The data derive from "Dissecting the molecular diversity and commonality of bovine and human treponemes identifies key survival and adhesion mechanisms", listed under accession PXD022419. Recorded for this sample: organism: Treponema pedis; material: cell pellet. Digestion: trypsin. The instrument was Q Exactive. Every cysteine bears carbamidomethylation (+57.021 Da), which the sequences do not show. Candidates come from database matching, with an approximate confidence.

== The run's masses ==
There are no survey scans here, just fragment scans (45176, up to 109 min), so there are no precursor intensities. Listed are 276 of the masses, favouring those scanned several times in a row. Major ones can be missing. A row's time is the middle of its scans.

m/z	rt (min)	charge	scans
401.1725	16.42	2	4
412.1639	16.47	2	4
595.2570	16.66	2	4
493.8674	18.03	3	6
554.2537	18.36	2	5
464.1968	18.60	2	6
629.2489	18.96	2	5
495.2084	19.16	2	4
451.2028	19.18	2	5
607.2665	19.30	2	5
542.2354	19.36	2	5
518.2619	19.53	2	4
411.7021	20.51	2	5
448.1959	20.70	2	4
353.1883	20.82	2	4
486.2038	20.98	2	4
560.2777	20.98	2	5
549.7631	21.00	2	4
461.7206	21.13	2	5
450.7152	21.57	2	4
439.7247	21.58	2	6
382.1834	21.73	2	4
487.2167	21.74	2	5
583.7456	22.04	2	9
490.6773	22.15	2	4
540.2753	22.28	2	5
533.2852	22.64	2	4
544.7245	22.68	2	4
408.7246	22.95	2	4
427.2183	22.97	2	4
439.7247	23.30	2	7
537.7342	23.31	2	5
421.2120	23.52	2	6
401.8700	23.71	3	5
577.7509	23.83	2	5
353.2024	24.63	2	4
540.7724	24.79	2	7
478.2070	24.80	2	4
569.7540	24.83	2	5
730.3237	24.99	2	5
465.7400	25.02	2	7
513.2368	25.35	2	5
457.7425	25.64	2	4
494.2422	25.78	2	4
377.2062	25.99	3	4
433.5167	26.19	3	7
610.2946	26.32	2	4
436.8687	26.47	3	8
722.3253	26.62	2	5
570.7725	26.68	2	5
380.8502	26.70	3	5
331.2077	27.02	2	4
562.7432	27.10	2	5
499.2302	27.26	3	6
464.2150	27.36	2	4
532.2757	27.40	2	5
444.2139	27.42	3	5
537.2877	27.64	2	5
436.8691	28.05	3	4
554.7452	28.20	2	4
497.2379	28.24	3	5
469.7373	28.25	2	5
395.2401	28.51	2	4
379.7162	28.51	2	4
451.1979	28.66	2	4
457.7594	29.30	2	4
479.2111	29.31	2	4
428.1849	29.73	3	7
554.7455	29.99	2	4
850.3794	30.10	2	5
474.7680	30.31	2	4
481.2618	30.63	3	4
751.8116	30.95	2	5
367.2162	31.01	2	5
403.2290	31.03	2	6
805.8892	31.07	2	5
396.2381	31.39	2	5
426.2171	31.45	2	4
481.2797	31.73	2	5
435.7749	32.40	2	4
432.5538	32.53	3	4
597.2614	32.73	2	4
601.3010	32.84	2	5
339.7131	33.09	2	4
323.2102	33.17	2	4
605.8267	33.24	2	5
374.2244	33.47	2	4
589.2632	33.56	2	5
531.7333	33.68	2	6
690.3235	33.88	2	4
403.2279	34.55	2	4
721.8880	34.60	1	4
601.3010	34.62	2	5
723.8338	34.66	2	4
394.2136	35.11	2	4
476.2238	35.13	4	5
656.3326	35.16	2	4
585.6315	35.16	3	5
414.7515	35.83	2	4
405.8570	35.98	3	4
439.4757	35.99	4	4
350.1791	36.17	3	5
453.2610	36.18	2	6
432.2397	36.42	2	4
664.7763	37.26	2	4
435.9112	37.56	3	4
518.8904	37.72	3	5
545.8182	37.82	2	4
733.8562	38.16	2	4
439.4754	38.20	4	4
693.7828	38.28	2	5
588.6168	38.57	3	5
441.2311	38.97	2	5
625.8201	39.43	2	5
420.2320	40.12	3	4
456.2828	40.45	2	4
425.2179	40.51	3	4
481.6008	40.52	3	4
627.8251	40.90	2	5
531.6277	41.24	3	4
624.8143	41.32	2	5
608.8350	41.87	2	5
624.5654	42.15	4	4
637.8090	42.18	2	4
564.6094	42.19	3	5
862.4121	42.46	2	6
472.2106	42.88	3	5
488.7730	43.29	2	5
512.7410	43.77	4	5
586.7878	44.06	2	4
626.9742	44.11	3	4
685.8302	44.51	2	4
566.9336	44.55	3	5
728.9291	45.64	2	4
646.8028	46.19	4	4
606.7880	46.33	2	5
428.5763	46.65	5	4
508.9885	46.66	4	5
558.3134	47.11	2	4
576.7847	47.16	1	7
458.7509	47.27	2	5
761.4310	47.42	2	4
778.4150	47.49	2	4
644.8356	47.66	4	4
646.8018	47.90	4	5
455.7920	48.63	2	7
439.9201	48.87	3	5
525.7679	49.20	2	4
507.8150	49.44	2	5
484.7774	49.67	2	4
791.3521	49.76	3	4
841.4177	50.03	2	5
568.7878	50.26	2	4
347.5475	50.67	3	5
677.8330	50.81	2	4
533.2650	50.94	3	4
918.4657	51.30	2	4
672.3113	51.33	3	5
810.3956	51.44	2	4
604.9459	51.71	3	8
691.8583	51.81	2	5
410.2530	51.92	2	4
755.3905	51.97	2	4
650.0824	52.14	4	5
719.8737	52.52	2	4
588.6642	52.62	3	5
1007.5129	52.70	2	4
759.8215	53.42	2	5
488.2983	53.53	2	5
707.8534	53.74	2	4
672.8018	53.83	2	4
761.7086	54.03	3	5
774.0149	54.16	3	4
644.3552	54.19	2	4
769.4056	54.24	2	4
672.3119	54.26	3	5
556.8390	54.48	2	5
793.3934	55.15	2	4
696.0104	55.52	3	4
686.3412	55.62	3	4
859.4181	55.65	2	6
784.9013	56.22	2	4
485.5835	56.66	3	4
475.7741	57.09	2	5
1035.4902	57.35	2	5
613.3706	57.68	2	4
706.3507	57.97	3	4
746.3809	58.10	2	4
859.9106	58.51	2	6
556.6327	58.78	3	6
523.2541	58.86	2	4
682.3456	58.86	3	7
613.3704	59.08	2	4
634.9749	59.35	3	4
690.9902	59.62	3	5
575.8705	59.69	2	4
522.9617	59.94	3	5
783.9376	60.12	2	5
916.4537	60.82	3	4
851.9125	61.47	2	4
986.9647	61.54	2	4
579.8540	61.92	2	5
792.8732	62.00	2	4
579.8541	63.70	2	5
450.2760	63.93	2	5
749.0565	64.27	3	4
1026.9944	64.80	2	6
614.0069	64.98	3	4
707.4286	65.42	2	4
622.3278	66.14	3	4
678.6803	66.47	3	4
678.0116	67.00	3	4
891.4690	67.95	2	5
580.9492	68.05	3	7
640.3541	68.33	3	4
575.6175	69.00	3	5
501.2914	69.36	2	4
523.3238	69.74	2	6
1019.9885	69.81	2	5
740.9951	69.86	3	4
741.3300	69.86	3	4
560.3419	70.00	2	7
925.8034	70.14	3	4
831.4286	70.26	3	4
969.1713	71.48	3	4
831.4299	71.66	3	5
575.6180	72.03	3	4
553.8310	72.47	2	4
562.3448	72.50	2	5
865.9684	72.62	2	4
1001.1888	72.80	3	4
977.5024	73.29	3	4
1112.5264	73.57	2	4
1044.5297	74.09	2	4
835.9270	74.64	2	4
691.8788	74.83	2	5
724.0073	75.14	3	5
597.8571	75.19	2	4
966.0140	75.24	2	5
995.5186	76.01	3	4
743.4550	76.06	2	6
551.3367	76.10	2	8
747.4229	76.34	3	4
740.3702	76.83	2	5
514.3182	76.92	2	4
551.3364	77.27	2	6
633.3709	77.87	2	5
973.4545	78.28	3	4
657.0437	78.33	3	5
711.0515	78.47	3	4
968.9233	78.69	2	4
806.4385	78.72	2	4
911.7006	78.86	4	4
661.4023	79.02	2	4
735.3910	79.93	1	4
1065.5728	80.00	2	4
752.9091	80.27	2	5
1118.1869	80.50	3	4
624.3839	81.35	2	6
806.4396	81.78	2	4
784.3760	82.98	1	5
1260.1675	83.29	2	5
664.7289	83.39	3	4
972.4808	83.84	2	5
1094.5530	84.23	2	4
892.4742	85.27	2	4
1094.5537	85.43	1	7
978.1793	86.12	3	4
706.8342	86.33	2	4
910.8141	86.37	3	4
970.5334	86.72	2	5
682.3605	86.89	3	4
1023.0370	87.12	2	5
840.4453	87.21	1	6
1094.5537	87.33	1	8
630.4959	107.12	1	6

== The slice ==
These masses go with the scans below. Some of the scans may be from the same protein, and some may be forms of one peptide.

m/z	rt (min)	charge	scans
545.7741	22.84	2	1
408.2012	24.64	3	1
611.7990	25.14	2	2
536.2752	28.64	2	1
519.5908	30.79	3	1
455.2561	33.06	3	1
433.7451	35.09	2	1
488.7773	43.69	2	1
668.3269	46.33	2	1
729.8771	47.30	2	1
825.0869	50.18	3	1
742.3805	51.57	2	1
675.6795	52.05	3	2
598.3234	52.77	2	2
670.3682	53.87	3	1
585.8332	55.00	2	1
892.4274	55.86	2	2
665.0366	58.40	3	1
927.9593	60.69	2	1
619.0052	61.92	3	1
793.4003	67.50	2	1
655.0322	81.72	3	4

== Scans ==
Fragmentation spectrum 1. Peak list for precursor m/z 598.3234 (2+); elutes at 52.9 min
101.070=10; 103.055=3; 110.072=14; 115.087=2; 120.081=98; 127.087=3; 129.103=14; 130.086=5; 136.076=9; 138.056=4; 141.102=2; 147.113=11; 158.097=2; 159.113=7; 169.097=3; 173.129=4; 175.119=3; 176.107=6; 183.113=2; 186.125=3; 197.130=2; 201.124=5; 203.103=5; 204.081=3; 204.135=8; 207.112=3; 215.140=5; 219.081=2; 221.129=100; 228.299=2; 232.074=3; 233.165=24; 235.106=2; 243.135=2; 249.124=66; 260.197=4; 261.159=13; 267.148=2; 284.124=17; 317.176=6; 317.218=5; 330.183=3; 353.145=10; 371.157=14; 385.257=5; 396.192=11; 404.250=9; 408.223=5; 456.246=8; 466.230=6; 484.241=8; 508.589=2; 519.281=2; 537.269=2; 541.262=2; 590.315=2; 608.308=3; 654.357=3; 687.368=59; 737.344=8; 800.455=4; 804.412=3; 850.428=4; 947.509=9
Annotated peaks: 120.081 (imm F), 129.103 (y1-H2O), 130.086 (y1-NH3), 141.102 (internal PA-CO), 147.113 (y1), 169.097 (internal PA), 186.125 (y2-H2O), 204.135 (y2), 221.129 (a2), 249.124 (b2), 284.124 (internal PAD), 317.218 (y3), 371.157 (internal PADS), 396.192 (b3), 404.250 (y4), 484.241 (internal PADSL), 519.281 (y5), 541.262 (internal PADSLG), 590.315 (y6), 687.368 (y7), 800.455 (y8), 947.509 (y9)
Top candidate: TFFIPADSLGK
How sure: confident, 99%
Probable co-eluting peptide: LSFLEAEFNK [z=2] - 201.124 (b2), 261.159 (y2), 408.223 (y3), 537.269 (y4), 608.308 (y5), 737.344 (y6), 850.428 (y7)

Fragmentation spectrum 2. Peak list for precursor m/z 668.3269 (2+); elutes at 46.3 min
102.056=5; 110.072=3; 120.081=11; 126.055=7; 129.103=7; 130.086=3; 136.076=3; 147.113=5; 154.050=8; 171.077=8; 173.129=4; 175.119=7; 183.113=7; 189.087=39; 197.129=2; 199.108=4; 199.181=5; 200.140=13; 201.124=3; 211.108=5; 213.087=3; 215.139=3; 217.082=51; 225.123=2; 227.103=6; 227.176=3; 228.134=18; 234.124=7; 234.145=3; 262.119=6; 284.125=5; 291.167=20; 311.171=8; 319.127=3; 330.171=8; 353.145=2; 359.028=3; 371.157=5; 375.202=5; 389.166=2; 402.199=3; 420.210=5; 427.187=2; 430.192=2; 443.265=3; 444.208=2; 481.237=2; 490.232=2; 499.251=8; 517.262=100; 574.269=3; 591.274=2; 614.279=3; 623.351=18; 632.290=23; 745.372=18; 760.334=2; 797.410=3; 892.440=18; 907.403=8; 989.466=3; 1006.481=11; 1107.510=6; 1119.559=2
Annotated peaks: 102.056 (imm E), 120.081 (imm F), 129.103 (y1-H2O), 130.086 (y1-NH3), 147.113 (y1), 189.087 (a2), 199.108 (internal PE-CO), 200.140 (internal LN-CO), 213.087 (internal DP), 217.082 (b2), 227.103 (internal PE), 228.134 (internal LN), 234.124 (internal NF-CO), 234.145 (y2), 262.119 (internal NF), 284.125 (internal PEG), 291.167 (y3), 371.157 (internal PEGS), 375.202 (internal LNF), 402.199 (y4-H2O), 420.210 (y4), 427.187 (b4-NH3), 444.208 (b4), 490.232 (internal NFID), 499.251 (y5-H2O), 517.262 (y5), 591.274 (b5), 614.279 (y6-H2O), 632.290 (y6), 745.372 (y7), 892.440 (y8), 989.466 (y9-NH3), 1006.481 (y9), 1119.559 (y10)
Top candidate: SELNFIDPEGSK
How sure: confident, 99%

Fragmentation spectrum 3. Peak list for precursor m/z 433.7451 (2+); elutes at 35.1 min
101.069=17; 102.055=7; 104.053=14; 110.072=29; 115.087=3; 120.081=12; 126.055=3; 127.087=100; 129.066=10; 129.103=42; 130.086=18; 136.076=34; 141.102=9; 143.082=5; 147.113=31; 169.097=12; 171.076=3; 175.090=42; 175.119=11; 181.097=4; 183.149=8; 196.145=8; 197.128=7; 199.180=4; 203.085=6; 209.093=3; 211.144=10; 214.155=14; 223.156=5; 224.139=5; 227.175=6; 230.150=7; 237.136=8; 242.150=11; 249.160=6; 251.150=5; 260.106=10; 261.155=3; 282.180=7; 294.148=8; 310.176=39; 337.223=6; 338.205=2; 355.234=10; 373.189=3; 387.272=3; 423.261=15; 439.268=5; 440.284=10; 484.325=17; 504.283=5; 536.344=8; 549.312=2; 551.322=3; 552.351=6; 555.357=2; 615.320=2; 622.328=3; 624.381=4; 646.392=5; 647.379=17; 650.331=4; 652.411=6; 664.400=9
Annotated peaks: 101.069 (imm Q), 104.053 (imm M), 129.103 (y1-H2O), 130.086 (y1-NH3), 136.076 (imm Y), 147.113 (y1), 175.090 (a2), 203.085 (b2), 310.176 (y2), 355.234 (internal QIL), 373.189 (internal MQI), 423.261 (y3), 536.344 (y4), 647.379 (y5-NH3), 664.400 (y5)
Top candidate: AMQILYK
How sure: confident, 99%

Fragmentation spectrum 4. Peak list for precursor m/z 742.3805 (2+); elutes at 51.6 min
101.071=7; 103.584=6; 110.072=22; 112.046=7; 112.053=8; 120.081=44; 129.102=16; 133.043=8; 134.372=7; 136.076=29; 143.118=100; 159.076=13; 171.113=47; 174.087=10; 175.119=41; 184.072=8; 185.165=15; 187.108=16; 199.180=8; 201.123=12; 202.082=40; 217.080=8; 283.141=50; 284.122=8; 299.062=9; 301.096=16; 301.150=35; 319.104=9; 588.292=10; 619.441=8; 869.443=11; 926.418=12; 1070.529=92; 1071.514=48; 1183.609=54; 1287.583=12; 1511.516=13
Annotated peaks: 120.081 (imm F), 136.076 (imm Y), 143.118 (internal IG-CO), 171.113 (internal IG), 174.087 (a2), 175.119 (y1), 184.072 (b2-H2O), 187.108 (internal SV), 202.082 (b2), 283.141 (b3-H2O), 284.122 (b3-NH3), 301.150 (b3), 869.443 (y7), 1070.529 (y10), 1183.609 (y11)
Top candidate: NSVIGGSYEAAIFR
How sure: probable, 90%

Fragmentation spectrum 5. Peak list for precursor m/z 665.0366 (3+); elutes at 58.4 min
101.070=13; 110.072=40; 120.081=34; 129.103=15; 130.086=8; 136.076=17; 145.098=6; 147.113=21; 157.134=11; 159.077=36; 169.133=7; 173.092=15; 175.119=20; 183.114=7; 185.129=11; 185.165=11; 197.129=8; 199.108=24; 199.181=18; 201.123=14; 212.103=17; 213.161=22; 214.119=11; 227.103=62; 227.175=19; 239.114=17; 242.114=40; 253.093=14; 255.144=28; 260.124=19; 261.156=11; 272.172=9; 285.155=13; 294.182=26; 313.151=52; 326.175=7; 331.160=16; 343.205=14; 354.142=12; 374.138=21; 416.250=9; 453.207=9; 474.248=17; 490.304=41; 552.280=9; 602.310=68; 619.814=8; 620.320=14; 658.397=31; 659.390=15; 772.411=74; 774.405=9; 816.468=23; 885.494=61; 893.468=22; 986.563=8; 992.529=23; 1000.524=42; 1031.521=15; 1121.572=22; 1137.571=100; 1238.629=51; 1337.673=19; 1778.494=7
Annotated peaks: 110.072 (imm H), 145.098 (internal TA-CO), 157.134 (internal AI-CO), 159.077 (b2), 173.092 (internal TA), 175.119 (y1), 183.114 (internal VT-H2O), 185.129 (internal AI), 185.165 (internal IV-CO), 199.181 (internal II-CO), 201.123 (internal VT), 213.161 (internal IV), 227.175 (internal II), 239.114 (internal TH), 242.114 (b3-H2O), 253.093 (internal HD), 255.144 (y2-NH3), 260.124 (b3), 272.172 (y2), 313.151 (b4-H2O), 331.160 (b4), 343.205 (y3), 354.142 (internal THD), 453.207 (internal VTHD), 474.248 (y4), 602.310 (y6), 619.814 (y12^2), 772.411 (y8), 885.494 (y9), 1000.524 (y10), 1137.571 (y11), 1238.629 (y12)
Top candidate: TGTAIIVVTHDLGIGAMAPR
How sure: confident, 99%

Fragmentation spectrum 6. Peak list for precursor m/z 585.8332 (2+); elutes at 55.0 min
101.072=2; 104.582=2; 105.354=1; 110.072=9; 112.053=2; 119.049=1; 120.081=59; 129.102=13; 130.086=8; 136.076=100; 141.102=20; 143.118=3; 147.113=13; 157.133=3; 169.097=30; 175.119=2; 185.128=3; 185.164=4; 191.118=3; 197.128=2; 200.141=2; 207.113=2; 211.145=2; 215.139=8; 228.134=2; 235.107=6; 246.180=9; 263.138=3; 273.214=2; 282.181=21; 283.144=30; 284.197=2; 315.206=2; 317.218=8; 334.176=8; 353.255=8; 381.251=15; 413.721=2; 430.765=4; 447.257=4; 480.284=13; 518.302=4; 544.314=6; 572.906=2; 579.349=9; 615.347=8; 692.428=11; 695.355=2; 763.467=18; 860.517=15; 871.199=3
Annotated peaks: 120.081 (imm F), 129.102 (y1-H2O), 130.086 (y1-NH3), 136.076 (imm Y), 141.102 (internal PA-CO), 147.113 (y1), 157.133 (internal AL-CO), 169.097 (internal PA), 185.128 (internal AL), 207.113 (internal YA-CO), 235.107 (internal YA), 246.180 (y2), 263.138 (internal VY), 282.181 (internal PAL), 283.144 (a2), 284.197 (internal ALV), 317.218 (y3), 334.176 (internal VYA), 381.251 (internal PALV), 430.765 (y8^2), 447.257 (internal ALVY), 480.284 (y4), 544.314 (internal PALVY), 579.349 (y5), 615.347 (internal PALVYA), 692.428 (y6), 763.467 (y7), 860.517 (y8)
Top candidate: YFPALVYAVK
How sure: confident, 99%

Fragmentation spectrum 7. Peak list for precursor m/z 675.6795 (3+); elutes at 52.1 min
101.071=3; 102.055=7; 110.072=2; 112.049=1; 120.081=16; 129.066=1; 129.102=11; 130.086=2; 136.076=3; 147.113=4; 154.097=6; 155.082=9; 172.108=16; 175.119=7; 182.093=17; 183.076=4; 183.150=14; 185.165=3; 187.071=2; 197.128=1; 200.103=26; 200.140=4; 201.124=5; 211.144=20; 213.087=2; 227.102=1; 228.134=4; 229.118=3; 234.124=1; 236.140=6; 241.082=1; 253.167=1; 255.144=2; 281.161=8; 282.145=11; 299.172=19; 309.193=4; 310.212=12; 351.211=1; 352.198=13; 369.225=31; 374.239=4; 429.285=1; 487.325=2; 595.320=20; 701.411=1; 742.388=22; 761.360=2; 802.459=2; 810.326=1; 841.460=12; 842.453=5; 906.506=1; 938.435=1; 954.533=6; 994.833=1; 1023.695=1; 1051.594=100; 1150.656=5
Annotated peaks: 102.055 (imm E), 120.081 (imm F), 129.102 (y1-H2O), 130.086 (y1-NH3), 147.113 (y1), 351.211 (y6^2), 374.239 (y3), 487.325 (y4), 701.411 (y6), 802.459 (y7)
Top candidate: LKNFFEGEEETDVINIK
How sure: probable, 90%
Probable co-eluting peptide: QAVPLVFPEPPR [z=2] - 175.119 (y1), 200.103 (b2), 299.172 (b3), 369.225 (y3), 595.320 (y5), 742.388 (y6), 954.533 (y8), 1051.594 (y9), 1150.656 (y10)

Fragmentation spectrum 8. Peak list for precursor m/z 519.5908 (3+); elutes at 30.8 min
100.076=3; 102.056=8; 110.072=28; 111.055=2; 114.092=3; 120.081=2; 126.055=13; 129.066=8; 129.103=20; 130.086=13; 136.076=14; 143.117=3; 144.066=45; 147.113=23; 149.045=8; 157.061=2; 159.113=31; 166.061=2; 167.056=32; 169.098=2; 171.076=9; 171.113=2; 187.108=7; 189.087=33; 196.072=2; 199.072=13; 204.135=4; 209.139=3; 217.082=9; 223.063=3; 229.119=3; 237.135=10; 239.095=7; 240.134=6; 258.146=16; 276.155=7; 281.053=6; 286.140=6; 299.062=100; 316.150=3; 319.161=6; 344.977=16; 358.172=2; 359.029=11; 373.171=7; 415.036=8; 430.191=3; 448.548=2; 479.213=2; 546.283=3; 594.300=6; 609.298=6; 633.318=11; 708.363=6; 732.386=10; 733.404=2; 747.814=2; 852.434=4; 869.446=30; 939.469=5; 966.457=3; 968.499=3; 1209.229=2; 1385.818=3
Annotated peaks: 102.056 (imm E), 110.072 (imm H), 129.103 (y1-H2O), 130.086 (y1-NH3), 147.113 (y1), 189.087 (a2), 199.072 (b2-H2O), 217.082 (b2), 258.146 (y2-H2O), 276.155 (y2), 286.140 (internal GID), 358.172 (internal VSGN), 373.171 (internal SGID), 546.283 (y5), 633.318 (y6), 732.386 (y7), 869.446 (y8), 968.499 (y9)
Top candidate: DTSGIDVHVSGNVEK
How sure: confident, 99%

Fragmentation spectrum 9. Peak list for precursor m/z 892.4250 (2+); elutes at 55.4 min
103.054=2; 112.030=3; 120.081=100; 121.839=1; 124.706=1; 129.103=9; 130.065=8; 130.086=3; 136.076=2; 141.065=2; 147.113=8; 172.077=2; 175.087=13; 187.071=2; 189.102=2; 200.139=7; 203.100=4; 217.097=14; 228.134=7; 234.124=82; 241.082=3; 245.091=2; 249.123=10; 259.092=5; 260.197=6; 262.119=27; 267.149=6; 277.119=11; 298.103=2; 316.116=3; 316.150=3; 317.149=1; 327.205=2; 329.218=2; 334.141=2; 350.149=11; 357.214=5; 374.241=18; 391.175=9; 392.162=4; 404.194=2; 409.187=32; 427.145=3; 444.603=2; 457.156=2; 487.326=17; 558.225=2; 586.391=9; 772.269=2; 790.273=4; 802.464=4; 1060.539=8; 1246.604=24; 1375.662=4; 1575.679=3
Relative to scan 7, this peptide measures about 241.18 Da lighter. Recurring here: scan 7's y1, y3, y4 and y7.
Annotated peaks: 120.081 (imm F), 129.103 (y1-H2O), 130.086 (y1-NH3), 147.113 (y1), 187.071 (internal EG), 200.139 (internal IN-CO), 228.134 (internal IN), 234.124 (a2), 241.082 (internal EE-H2O), 245.091 (b2-NH3), 249.123 (internal FE-CO), 259.092 (internal EE), 260.197 (y2), 262.119 (b2), 277.119 (internal FE), 298.103 (internal EGE-H2O), 316.116 (internal EGE), 316.150 (internal TDV), 327.205 (internal VIN), 334.141 (internal FEG), 357.214 (y3-NH3), 374.241 (y3), 391.175 (b3-H2O), 392.162 (b3-NH3), 409.187 (b3), 487.326 (y4), 586.391 (y5), 802.464 (y7), 1060.539 (y9), 1246.604 (y11), 1375.662 (y12)
Top candidate: NFFEGEEETDVINIK
How sure: confident, 99%

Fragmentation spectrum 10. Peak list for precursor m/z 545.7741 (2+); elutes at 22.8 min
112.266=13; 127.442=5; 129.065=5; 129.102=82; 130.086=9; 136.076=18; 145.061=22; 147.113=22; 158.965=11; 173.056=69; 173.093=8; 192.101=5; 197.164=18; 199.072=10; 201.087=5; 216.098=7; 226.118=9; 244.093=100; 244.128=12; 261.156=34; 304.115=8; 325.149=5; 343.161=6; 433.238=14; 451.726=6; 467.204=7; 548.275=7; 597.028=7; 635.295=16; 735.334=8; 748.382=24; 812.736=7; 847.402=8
Annotated peaks: 129.065 (internal GA), 129.102 (y1-H2O), 130.086 (y1-NH3), 145.061 (a2), 147.113 (y1), 173.056 (b2), 173.093 (internal TA), 216.098 (a3), 244.093 (b3), 244.128 (y2-NH3), 261.156 (y2), 304.115 (internal SDT), 325.149 (b4-H2O), 343.161 (b4), 433.238 (y4), 635.295 (y6), 748.382 (y7)
Top candidate: DGAVISDTANK
How sure: confident, 99%

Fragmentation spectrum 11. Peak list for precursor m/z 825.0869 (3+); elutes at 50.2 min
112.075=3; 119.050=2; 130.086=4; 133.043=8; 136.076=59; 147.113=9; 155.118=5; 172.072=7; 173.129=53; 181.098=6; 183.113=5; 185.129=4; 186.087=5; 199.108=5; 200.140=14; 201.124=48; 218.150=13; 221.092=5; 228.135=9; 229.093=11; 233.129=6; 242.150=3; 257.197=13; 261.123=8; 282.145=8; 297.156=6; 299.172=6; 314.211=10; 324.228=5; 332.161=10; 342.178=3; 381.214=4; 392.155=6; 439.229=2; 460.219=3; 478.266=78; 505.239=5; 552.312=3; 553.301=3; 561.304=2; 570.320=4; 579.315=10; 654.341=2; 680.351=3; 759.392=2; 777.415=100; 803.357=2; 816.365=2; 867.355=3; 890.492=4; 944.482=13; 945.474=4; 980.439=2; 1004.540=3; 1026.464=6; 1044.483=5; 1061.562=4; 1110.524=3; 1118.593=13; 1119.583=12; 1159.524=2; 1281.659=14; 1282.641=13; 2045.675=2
Annotated peaks: no ion series assigned
Top candidate: unknown

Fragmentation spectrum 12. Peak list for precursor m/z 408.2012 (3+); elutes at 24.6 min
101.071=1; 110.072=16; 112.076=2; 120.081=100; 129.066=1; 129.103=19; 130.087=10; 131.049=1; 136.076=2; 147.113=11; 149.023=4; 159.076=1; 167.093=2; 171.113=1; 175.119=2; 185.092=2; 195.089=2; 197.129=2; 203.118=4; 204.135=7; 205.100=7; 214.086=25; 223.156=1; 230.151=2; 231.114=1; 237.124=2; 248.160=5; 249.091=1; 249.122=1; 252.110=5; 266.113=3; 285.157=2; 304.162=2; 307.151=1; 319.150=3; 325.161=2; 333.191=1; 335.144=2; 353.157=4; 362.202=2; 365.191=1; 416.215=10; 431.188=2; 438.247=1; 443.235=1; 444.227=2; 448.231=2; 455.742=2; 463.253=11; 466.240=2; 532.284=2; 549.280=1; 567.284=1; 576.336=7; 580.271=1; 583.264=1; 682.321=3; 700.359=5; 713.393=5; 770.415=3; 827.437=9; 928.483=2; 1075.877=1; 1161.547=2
Annotated peaks: 110.072 (imm H), 120.081 (imm F), 129.103 (y1-H2O), 130.087 (y1-NH3), 147.113 (y1), 159.076 (internal TG), 167.093 (internal GH-CO), 195.089 (internal GH), 230.151 (y2-H2O), 231.114 (b2-CH4SO), 248.160 (y2), 249.091 (internal M(+15.99)T), 252.110 (internal GGH), 353.157 (internal TGGH), 362.202 (y3), 365.191 (internal GGHI), 455.742 (y9-H2O^2), 463.253 (y4), 466.240 (internal HITN), 576.336 (y5), 583.264 (b6-CH4SO), 713.393 (y6), 770.415 (y7), 827.437 (y8), 928.483 (y9)
Top candidate: FM(+15.99)TGGHITNTK
How sure: confident, 99%

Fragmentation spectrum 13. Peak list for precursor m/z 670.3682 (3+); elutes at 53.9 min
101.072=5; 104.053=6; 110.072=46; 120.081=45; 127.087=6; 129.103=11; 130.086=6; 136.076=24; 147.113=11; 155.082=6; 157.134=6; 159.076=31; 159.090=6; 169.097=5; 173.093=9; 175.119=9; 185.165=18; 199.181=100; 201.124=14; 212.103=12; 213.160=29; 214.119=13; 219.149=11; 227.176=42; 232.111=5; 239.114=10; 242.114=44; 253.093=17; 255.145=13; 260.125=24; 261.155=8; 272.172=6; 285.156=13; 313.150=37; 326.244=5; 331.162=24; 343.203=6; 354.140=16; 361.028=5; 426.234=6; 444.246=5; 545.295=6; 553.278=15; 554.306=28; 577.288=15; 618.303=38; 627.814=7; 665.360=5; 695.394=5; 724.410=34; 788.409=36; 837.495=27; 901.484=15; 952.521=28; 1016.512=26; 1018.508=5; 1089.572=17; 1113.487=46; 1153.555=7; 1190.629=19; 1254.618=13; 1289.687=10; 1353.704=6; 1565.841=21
Against scan 5, this peptide measures about 15.99 Da heavier. Shared peaks include scan 5's b2, b3, b4, y1, y2 and y3. Moved by the same mass: that scan's y6 to 618.303, y8 to 788.409, y9 to 901.484, y10 to 1016.512, y12 to 1254.618.
Annotated peaks: 104.053 (imm M), 110.072 (imm H), 159.076 (b2), 175.119 (y1), 242.114 (b3-H2O), 255.145 (y2-NH3), 260.125 (b3), 272.172 (y2), 313.150 (b4-H2O), 326.244 (internal IIV), 331.162 (b4), 343.203 (y3), 354.140 (internal THD), 426.234 (b5-H2O), 444.246 (b5), 545.295 (y11-CH4SO^2), 554.306 (y6-CH4SO), 577.288 (y11^2), 618.303 (y6), 627.814 (y12^2), 724.410 (y8-CH4SO), 788.409 (y8), 837.495 (y9-CH4SO), 901.484 (y9), 952.521 (y10-CH4SO), 1016.512 (y10), 1190.629 (y12-CH4SO), 1254.618 (y12), 1289.687 (y13-CH4SO), 1353.704 (y13), 1565.841 (y15)
Top candidate: TGTAIIVVTHDLGIGAM(+15.99)APR
How sure: confident, 99%

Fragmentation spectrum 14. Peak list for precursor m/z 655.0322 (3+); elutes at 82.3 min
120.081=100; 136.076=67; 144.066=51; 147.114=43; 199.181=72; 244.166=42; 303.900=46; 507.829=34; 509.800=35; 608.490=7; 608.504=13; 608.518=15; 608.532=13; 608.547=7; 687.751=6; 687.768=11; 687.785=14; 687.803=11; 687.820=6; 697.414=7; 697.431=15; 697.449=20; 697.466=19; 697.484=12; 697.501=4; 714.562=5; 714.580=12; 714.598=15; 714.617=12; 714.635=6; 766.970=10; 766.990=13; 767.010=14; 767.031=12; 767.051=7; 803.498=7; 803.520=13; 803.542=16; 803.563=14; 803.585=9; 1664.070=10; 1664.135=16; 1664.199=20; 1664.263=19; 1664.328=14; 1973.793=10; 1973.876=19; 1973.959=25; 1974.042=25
Annotated peaks: no ion series assigned
Top candidate: unknown

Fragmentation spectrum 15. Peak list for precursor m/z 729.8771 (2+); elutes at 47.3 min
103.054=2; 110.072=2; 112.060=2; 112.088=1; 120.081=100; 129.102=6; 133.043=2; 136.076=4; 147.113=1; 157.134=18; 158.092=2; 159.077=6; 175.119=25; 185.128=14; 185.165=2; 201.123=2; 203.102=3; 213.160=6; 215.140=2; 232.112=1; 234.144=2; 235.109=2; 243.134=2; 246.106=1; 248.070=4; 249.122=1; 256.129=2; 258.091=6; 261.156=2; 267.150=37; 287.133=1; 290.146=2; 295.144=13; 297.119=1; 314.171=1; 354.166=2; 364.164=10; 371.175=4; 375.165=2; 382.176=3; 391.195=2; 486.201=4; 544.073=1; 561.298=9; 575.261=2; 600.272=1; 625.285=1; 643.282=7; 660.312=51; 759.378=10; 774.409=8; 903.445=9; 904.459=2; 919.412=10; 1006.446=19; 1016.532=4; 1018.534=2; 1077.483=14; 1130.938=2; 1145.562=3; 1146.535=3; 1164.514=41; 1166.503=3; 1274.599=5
Annotated peaks: 112.088 (imm R-NH3), 157.134 (a2), 158.092 (y1-NH3), 175.119 (y1), 185.128 (b2), 287.133 (y2-NH3), 314.171 (b3), 391.195 (y3), 561.298 (y5), 774.409 (y7), 903.445 (y8), 1016.532 (y9), 1145.562 (y10), 1274.599 (y11)
Top candidate: ALEELENVGLSER
How sure: confident, 99%

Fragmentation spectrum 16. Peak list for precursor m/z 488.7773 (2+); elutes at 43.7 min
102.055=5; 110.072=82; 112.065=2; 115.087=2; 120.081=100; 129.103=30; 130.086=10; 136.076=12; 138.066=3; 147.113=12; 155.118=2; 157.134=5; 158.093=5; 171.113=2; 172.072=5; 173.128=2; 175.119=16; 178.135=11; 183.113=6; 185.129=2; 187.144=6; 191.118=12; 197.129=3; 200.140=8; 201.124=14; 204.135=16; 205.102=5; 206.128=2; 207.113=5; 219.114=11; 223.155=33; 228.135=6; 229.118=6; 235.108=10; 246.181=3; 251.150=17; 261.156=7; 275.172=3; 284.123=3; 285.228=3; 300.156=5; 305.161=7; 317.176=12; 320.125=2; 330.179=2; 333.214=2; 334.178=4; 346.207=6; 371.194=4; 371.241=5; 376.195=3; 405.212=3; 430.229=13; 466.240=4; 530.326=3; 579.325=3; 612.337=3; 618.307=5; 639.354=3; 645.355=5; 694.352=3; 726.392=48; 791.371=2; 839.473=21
Annotated peaks: 120.081 (imm F), 129.103 (y1-H2O), 130.086 (y1-NH3), 147.113 (y1), 191.118 (a2), 204.135 (y2), 219.114 (b2), 275.172 (y3), 300.156 (internal AID), 346.207 (y4), 371.194 (internal AIDA), 530.326 (y6), 645.355 (y7)
Top candidate: FAIDAIAAGK
How sure: probable, 95%

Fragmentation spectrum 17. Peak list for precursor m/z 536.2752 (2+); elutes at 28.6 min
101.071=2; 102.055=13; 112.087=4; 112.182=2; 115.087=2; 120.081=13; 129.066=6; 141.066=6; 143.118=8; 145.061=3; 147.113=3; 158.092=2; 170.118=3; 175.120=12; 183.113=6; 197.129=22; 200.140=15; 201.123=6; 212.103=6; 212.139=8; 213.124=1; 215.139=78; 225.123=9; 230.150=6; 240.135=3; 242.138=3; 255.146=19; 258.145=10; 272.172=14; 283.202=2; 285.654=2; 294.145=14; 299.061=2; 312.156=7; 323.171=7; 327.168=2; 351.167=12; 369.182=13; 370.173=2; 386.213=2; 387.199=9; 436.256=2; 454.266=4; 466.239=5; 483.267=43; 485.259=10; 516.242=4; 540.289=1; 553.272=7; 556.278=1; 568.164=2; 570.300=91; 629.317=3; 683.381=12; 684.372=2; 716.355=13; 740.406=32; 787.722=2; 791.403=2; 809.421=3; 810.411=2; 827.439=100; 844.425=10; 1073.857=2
Annotated peaks: 101.071 (imm Q), 102.055 (imm E), 112.087 (imm R-NH3), 158.092 (y1-NH3), 175.120 (y1), 200.140 (a2), 369.182 (y3-H2O), 370.173 (y3-NH3), 387.199 (y3), 516.242 (y4), 629.317 (y5), 716.355 (y6), 844.425 (y7)
Top candidate: NLQSIEPDR
How sure: likely, 80%
Competing matches: NLQSIEDPR [unlikely, 5%]
Two adjacent residues could be the other way round.
Probable co-eluting peptide: ELSGISPNPR [z=2] - 272.172 (y2), 386.213 (y3), 483.267 (y4), 570.300 (y5), 683.381 (y6), 740.406 (y7), 827.439 (y8)

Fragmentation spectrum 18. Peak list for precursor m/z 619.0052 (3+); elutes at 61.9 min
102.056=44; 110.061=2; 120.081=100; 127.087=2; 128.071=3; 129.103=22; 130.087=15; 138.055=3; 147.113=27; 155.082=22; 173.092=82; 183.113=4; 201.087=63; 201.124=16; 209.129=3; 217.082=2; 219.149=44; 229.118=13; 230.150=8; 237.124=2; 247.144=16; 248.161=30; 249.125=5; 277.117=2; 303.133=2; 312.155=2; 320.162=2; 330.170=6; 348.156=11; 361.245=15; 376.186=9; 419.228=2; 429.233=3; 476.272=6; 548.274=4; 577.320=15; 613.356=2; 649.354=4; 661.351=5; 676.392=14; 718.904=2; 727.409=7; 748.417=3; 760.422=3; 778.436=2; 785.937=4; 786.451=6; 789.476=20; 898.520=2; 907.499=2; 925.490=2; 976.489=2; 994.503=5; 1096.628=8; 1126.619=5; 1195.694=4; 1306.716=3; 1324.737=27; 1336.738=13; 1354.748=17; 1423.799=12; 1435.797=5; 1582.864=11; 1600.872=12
Annotated peaks: no ion series assigned
Top candidate: none found

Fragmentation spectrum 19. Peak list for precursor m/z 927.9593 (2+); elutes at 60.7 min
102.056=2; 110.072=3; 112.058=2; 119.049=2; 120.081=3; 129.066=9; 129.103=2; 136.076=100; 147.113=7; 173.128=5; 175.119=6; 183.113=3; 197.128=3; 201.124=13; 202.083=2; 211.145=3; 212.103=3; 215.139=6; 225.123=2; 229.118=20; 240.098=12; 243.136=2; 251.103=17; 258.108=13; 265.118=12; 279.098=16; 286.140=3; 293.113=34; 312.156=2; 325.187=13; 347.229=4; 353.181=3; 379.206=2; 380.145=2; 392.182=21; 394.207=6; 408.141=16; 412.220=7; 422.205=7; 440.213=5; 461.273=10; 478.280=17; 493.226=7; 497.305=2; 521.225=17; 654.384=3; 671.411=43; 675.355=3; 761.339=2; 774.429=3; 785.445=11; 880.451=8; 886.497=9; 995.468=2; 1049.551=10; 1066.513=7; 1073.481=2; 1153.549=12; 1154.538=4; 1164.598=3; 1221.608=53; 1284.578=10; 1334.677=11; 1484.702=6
Annotated peaks: 102.056 (imm E), 129.103 (y1-H2O), 136.076 (imm Y), 147.113 (y1), 201.124 (a2), 202.083 (internal NS), 211.145 (internal PL), 212.103 (internal NP), 215.139 (internal EI-CO), 225.123 (internal EI-H2O), 229.118 (b2), 243.136 (internal EI), 251.103 (internal DY-CO), 265.118 (internal YT), 279.098 (internal DY), 286.140 (internal IGD), 293.113 (internal YE), 325.187 (internal NPL), 347.229 (y3), 380.145 (internal DYT), 392.182 (b3), 408.141 (internal DYE), 412.220 (internal PLNS), 461.273 (y4), 493.226 (a4), 521.225 (b4), 654.384 (y6-NH3), 671.411 (y6), 785.445 (y7), 886.497 (y8), 1049.551 (y9), 1164.598 (y10), 1221.608 (y11), 1334.677 (y12)
Top candidate: IDYEIGDYTNPLNSIK
How sure: confident, 99%
Probable co-eluting peptide: EQISLMSADSSLDVGFR [z=2] - 175.119 (y1), 258.108 (b2), 478.280 (y4), 880.451 (y8), 1066.513 (y10), 1153.549 (y11), 1484.702 (y14)

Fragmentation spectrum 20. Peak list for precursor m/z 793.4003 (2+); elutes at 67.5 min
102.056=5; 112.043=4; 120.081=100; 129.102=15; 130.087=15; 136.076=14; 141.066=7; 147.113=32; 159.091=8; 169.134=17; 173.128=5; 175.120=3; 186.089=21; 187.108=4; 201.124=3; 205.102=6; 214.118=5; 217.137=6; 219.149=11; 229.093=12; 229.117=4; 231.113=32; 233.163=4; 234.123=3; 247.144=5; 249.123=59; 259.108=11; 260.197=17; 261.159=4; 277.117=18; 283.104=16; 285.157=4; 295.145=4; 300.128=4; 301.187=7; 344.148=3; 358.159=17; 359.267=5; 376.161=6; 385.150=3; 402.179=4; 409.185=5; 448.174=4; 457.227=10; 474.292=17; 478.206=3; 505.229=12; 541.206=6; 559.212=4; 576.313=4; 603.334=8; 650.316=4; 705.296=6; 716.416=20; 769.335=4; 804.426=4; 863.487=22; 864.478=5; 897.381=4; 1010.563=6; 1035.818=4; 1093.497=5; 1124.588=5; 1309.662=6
Annotated peaks: 102.056 (a1), 120.081 (imm F), 129.102 (y1-H2O), 130.087 (y1-NH3), 147.113 (y1), 186.089 (internal AN), 229.093 (internal NN), 233.163 (internal FL-CO), 249.123 (a2), 259.108 (b2-H2O), 260.197 (y2), 261.159 (internal FL), 277.117 (b2), 295.145 (internal FF), 300.128 (internal ANN), 358.159 (internal LED), 359.267 (y3), 376.161 (internal NNF), 409.185 (internal NFF), 457.227 (internal LEDV), 474.292 (y4), 505.229 (internal FLED), 559.212 (b5-NH3), 603.334 (y5), 705.296 (b6-H2O), 716.416 (y6), 863.487 (y7), 1010.563 (y8), 1124.588 (y9), 1309.662 (y11)
Top candidate: EFANNFFLEDVIK
How sure: confident, 99%

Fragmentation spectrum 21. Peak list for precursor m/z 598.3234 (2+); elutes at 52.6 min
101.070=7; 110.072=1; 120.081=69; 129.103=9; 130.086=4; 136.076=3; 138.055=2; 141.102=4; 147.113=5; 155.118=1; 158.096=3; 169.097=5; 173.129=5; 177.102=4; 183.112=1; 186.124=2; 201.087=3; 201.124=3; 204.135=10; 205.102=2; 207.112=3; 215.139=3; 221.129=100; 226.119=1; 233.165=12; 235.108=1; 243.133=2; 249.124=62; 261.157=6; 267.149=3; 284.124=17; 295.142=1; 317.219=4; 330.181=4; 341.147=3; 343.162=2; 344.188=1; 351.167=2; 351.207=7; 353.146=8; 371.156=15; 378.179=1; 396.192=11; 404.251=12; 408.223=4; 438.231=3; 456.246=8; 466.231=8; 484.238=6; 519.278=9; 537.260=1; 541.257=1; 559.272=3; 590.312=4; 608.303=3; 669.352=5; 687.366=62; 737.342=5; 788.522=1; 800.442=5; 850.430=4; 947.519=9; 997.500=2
The same precursor as scan 1 and at about the same time. The peaks in common include scan 1's y1, y2, y3, y4, y5, y6, y7 and y9.
Annotated peaks: 120.081 (imm F), 129.103 (y1-H2O), 130.086 (y1-NH3), 141.102 (internal PA-CO), 147.113 (y1), 169.097 (internal PA), 186.124 (y2-H2O), 204.135 (y2), 221.129 (a2), 249.124 (b2), 267.149 (internal FF-CO), 284.124 (internal PAD), 295.142 (internal FF), 317.219 (y3), 344.188 (y7^2), 371.156 (internal PADS), 378.179 (b3-H2O), 396.192 (b3), 404.251 (y4), 484.238 (internal PADSL), 519.278 (y5), 590.312 (y6), 669.352 (y7-H2O), 687.366 (y7), 947.519 (y9)
Top candidate: TFFIPADSLGK
How sure: confident, 99%
Probable co-eluting peptide: LSFLEAEFNK [z=2] - 201.124 (b2), 261.157 (y2), 408.223 (y3), 608.303 (y5), 737.342 (y6), 850.430 (y7), 997.500 (y8)

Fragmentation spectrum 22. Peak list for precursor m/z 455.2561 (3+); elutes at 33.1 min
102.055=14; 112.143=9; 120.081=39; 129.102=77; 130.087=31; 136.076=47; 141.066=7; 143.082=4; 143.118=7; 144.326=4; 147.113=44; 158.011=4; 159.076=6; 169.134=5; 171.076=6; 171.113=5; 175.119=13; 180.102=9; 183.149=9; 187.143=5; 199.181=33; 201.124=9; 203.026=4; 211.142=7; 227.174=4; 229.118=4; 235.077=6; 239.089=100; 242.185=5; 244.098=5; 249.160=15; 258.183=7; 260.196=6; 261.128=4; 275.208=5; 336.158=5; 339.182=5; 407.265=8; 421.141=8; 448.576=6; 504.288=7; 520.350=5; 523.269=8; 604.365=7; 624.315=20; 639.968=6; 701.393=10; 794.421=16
Annotated peaks: no ion series assigned
Top candidate: no peptide assigned

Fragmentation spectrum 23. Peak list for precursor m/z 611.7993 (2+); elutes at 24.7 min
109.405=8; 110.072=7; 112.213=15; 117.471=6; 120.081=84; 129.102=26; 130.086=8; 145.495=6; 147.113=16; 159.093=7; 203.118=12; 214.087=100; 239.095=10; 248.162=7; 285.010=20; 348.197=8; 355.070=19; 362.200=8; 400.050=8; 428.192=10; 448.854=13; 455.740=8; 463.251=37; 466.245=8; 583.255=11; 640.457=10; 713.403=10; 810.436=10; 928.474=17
Same neutral mass as scan 12, at another charge and at about the same time. The peaks in common include that scan's y1, y2, y3, y4, y6 and y9.
Annotated peaks: 110.072 (imm H), 120.081 (imm F), 129.102 (y1-H2O), 130.086 (y1-NH3), 147.113 (y1), 248.162 (y2), 348.197 (y6-H2O^2), 362.200 (y3), 455.740 (y9-H2O^2), 463.251 (y4), 713.403 (y6), 928.474 (y9)
Top candidate: FM(+15.99)TGGHITNTK
How sure: confident, 99%

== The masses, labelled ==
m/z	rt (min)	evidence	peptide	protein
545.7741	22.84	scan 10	DGAVISDTANK	Phosphonate-transporting ATPase (S5ZS69)
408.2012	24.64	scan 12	FM(+15.99)TGGHITNTK	Uncharacterized protein (S6A840)
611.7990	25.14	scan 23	FM(+15.99)TGGHITNTK	Uncharacterized protein (S6A840)
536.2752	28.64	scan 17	NLQSIEPDR (uncertain)	Uncharacterized protein (S6A840), if the peptide is right
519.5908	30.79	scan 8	DTSGIDVHVSGNVEK	Uncharacterized protein (S6A840)
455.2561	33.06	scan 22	unassigned	-
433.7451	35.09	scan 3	AMQILYK	Uncharacterized protein (S6A840)
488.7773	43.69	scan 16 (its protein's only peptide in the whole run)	FAIDAIAAGK	NADPH-dependent glutamate synthase beta chain (A0A1H9JU36) (rests on one peptide)
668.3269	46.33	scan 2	SELNFIDPEGSK	Uncharacterized protein (S6A840)
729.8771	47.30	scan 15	ALEELENVGLSER	Phosphonate-transporting ATPase (S5ZS69)
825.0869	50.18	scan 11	unassigned	-
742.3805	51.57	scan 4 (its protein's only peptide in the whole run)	NSVIGGSYEAAIFR	Ser/Thr protein phosphatase family protein (S6A2U8) (rests on one peptide)
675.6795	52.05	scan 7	LKNFFEGEEETDVINIK	Uncharacterized protein (S6A840)
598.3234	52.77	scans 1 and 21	TFFIPADSLGK	Uncharacterized protein (S6A840)
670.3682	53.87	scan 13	TGTAIIVVTHDLGIGAM(+15.99)APR	Phosphonate-transporting ATPase (S5ZS69)
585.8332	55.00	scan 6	YFPALVYAVK	Uncharacterized protein (S6A840)
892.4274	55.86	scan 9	NFFEGEEETDVINIK	Uncharacterized protein (S6A840)
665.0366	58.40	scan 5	TGTAIIVVTHDLGIGAMAPR	Phosphonate-transporting ATPase (S5ZS69)
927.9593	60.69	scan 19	IDYEIGDYTNPLNSIK	Uncharacterized protein (S6A840)
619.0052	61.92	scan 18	unassigned	-
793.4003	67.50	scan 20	EFANNFFLEDVIK	Uncharacterized protein (S6A840)
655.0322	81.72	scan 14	unassigned	-

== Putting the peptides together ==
- Scans 1, 2, 3, 6, 7, 8, 9, 12, 19, 20, 21 and 23: 10 peptides of Uncharacterized protein (TPE_0668, S6A840, Treponema pedis). These scans cover residues 28-40, 100-116, 133-143, 185-191, 214-223, 291-318, 324-334 and 385-399 of its 480 residues. Scan 17 may belong here too.
- Scans 5, 10, 13 and 15: 3 peptides of Phosphonate-transporting ATPase (TPE_0414, S5ZS69, Treponema pedis). These scans cover residues 126-138, 194-213 and 219-229 of its 231 residues.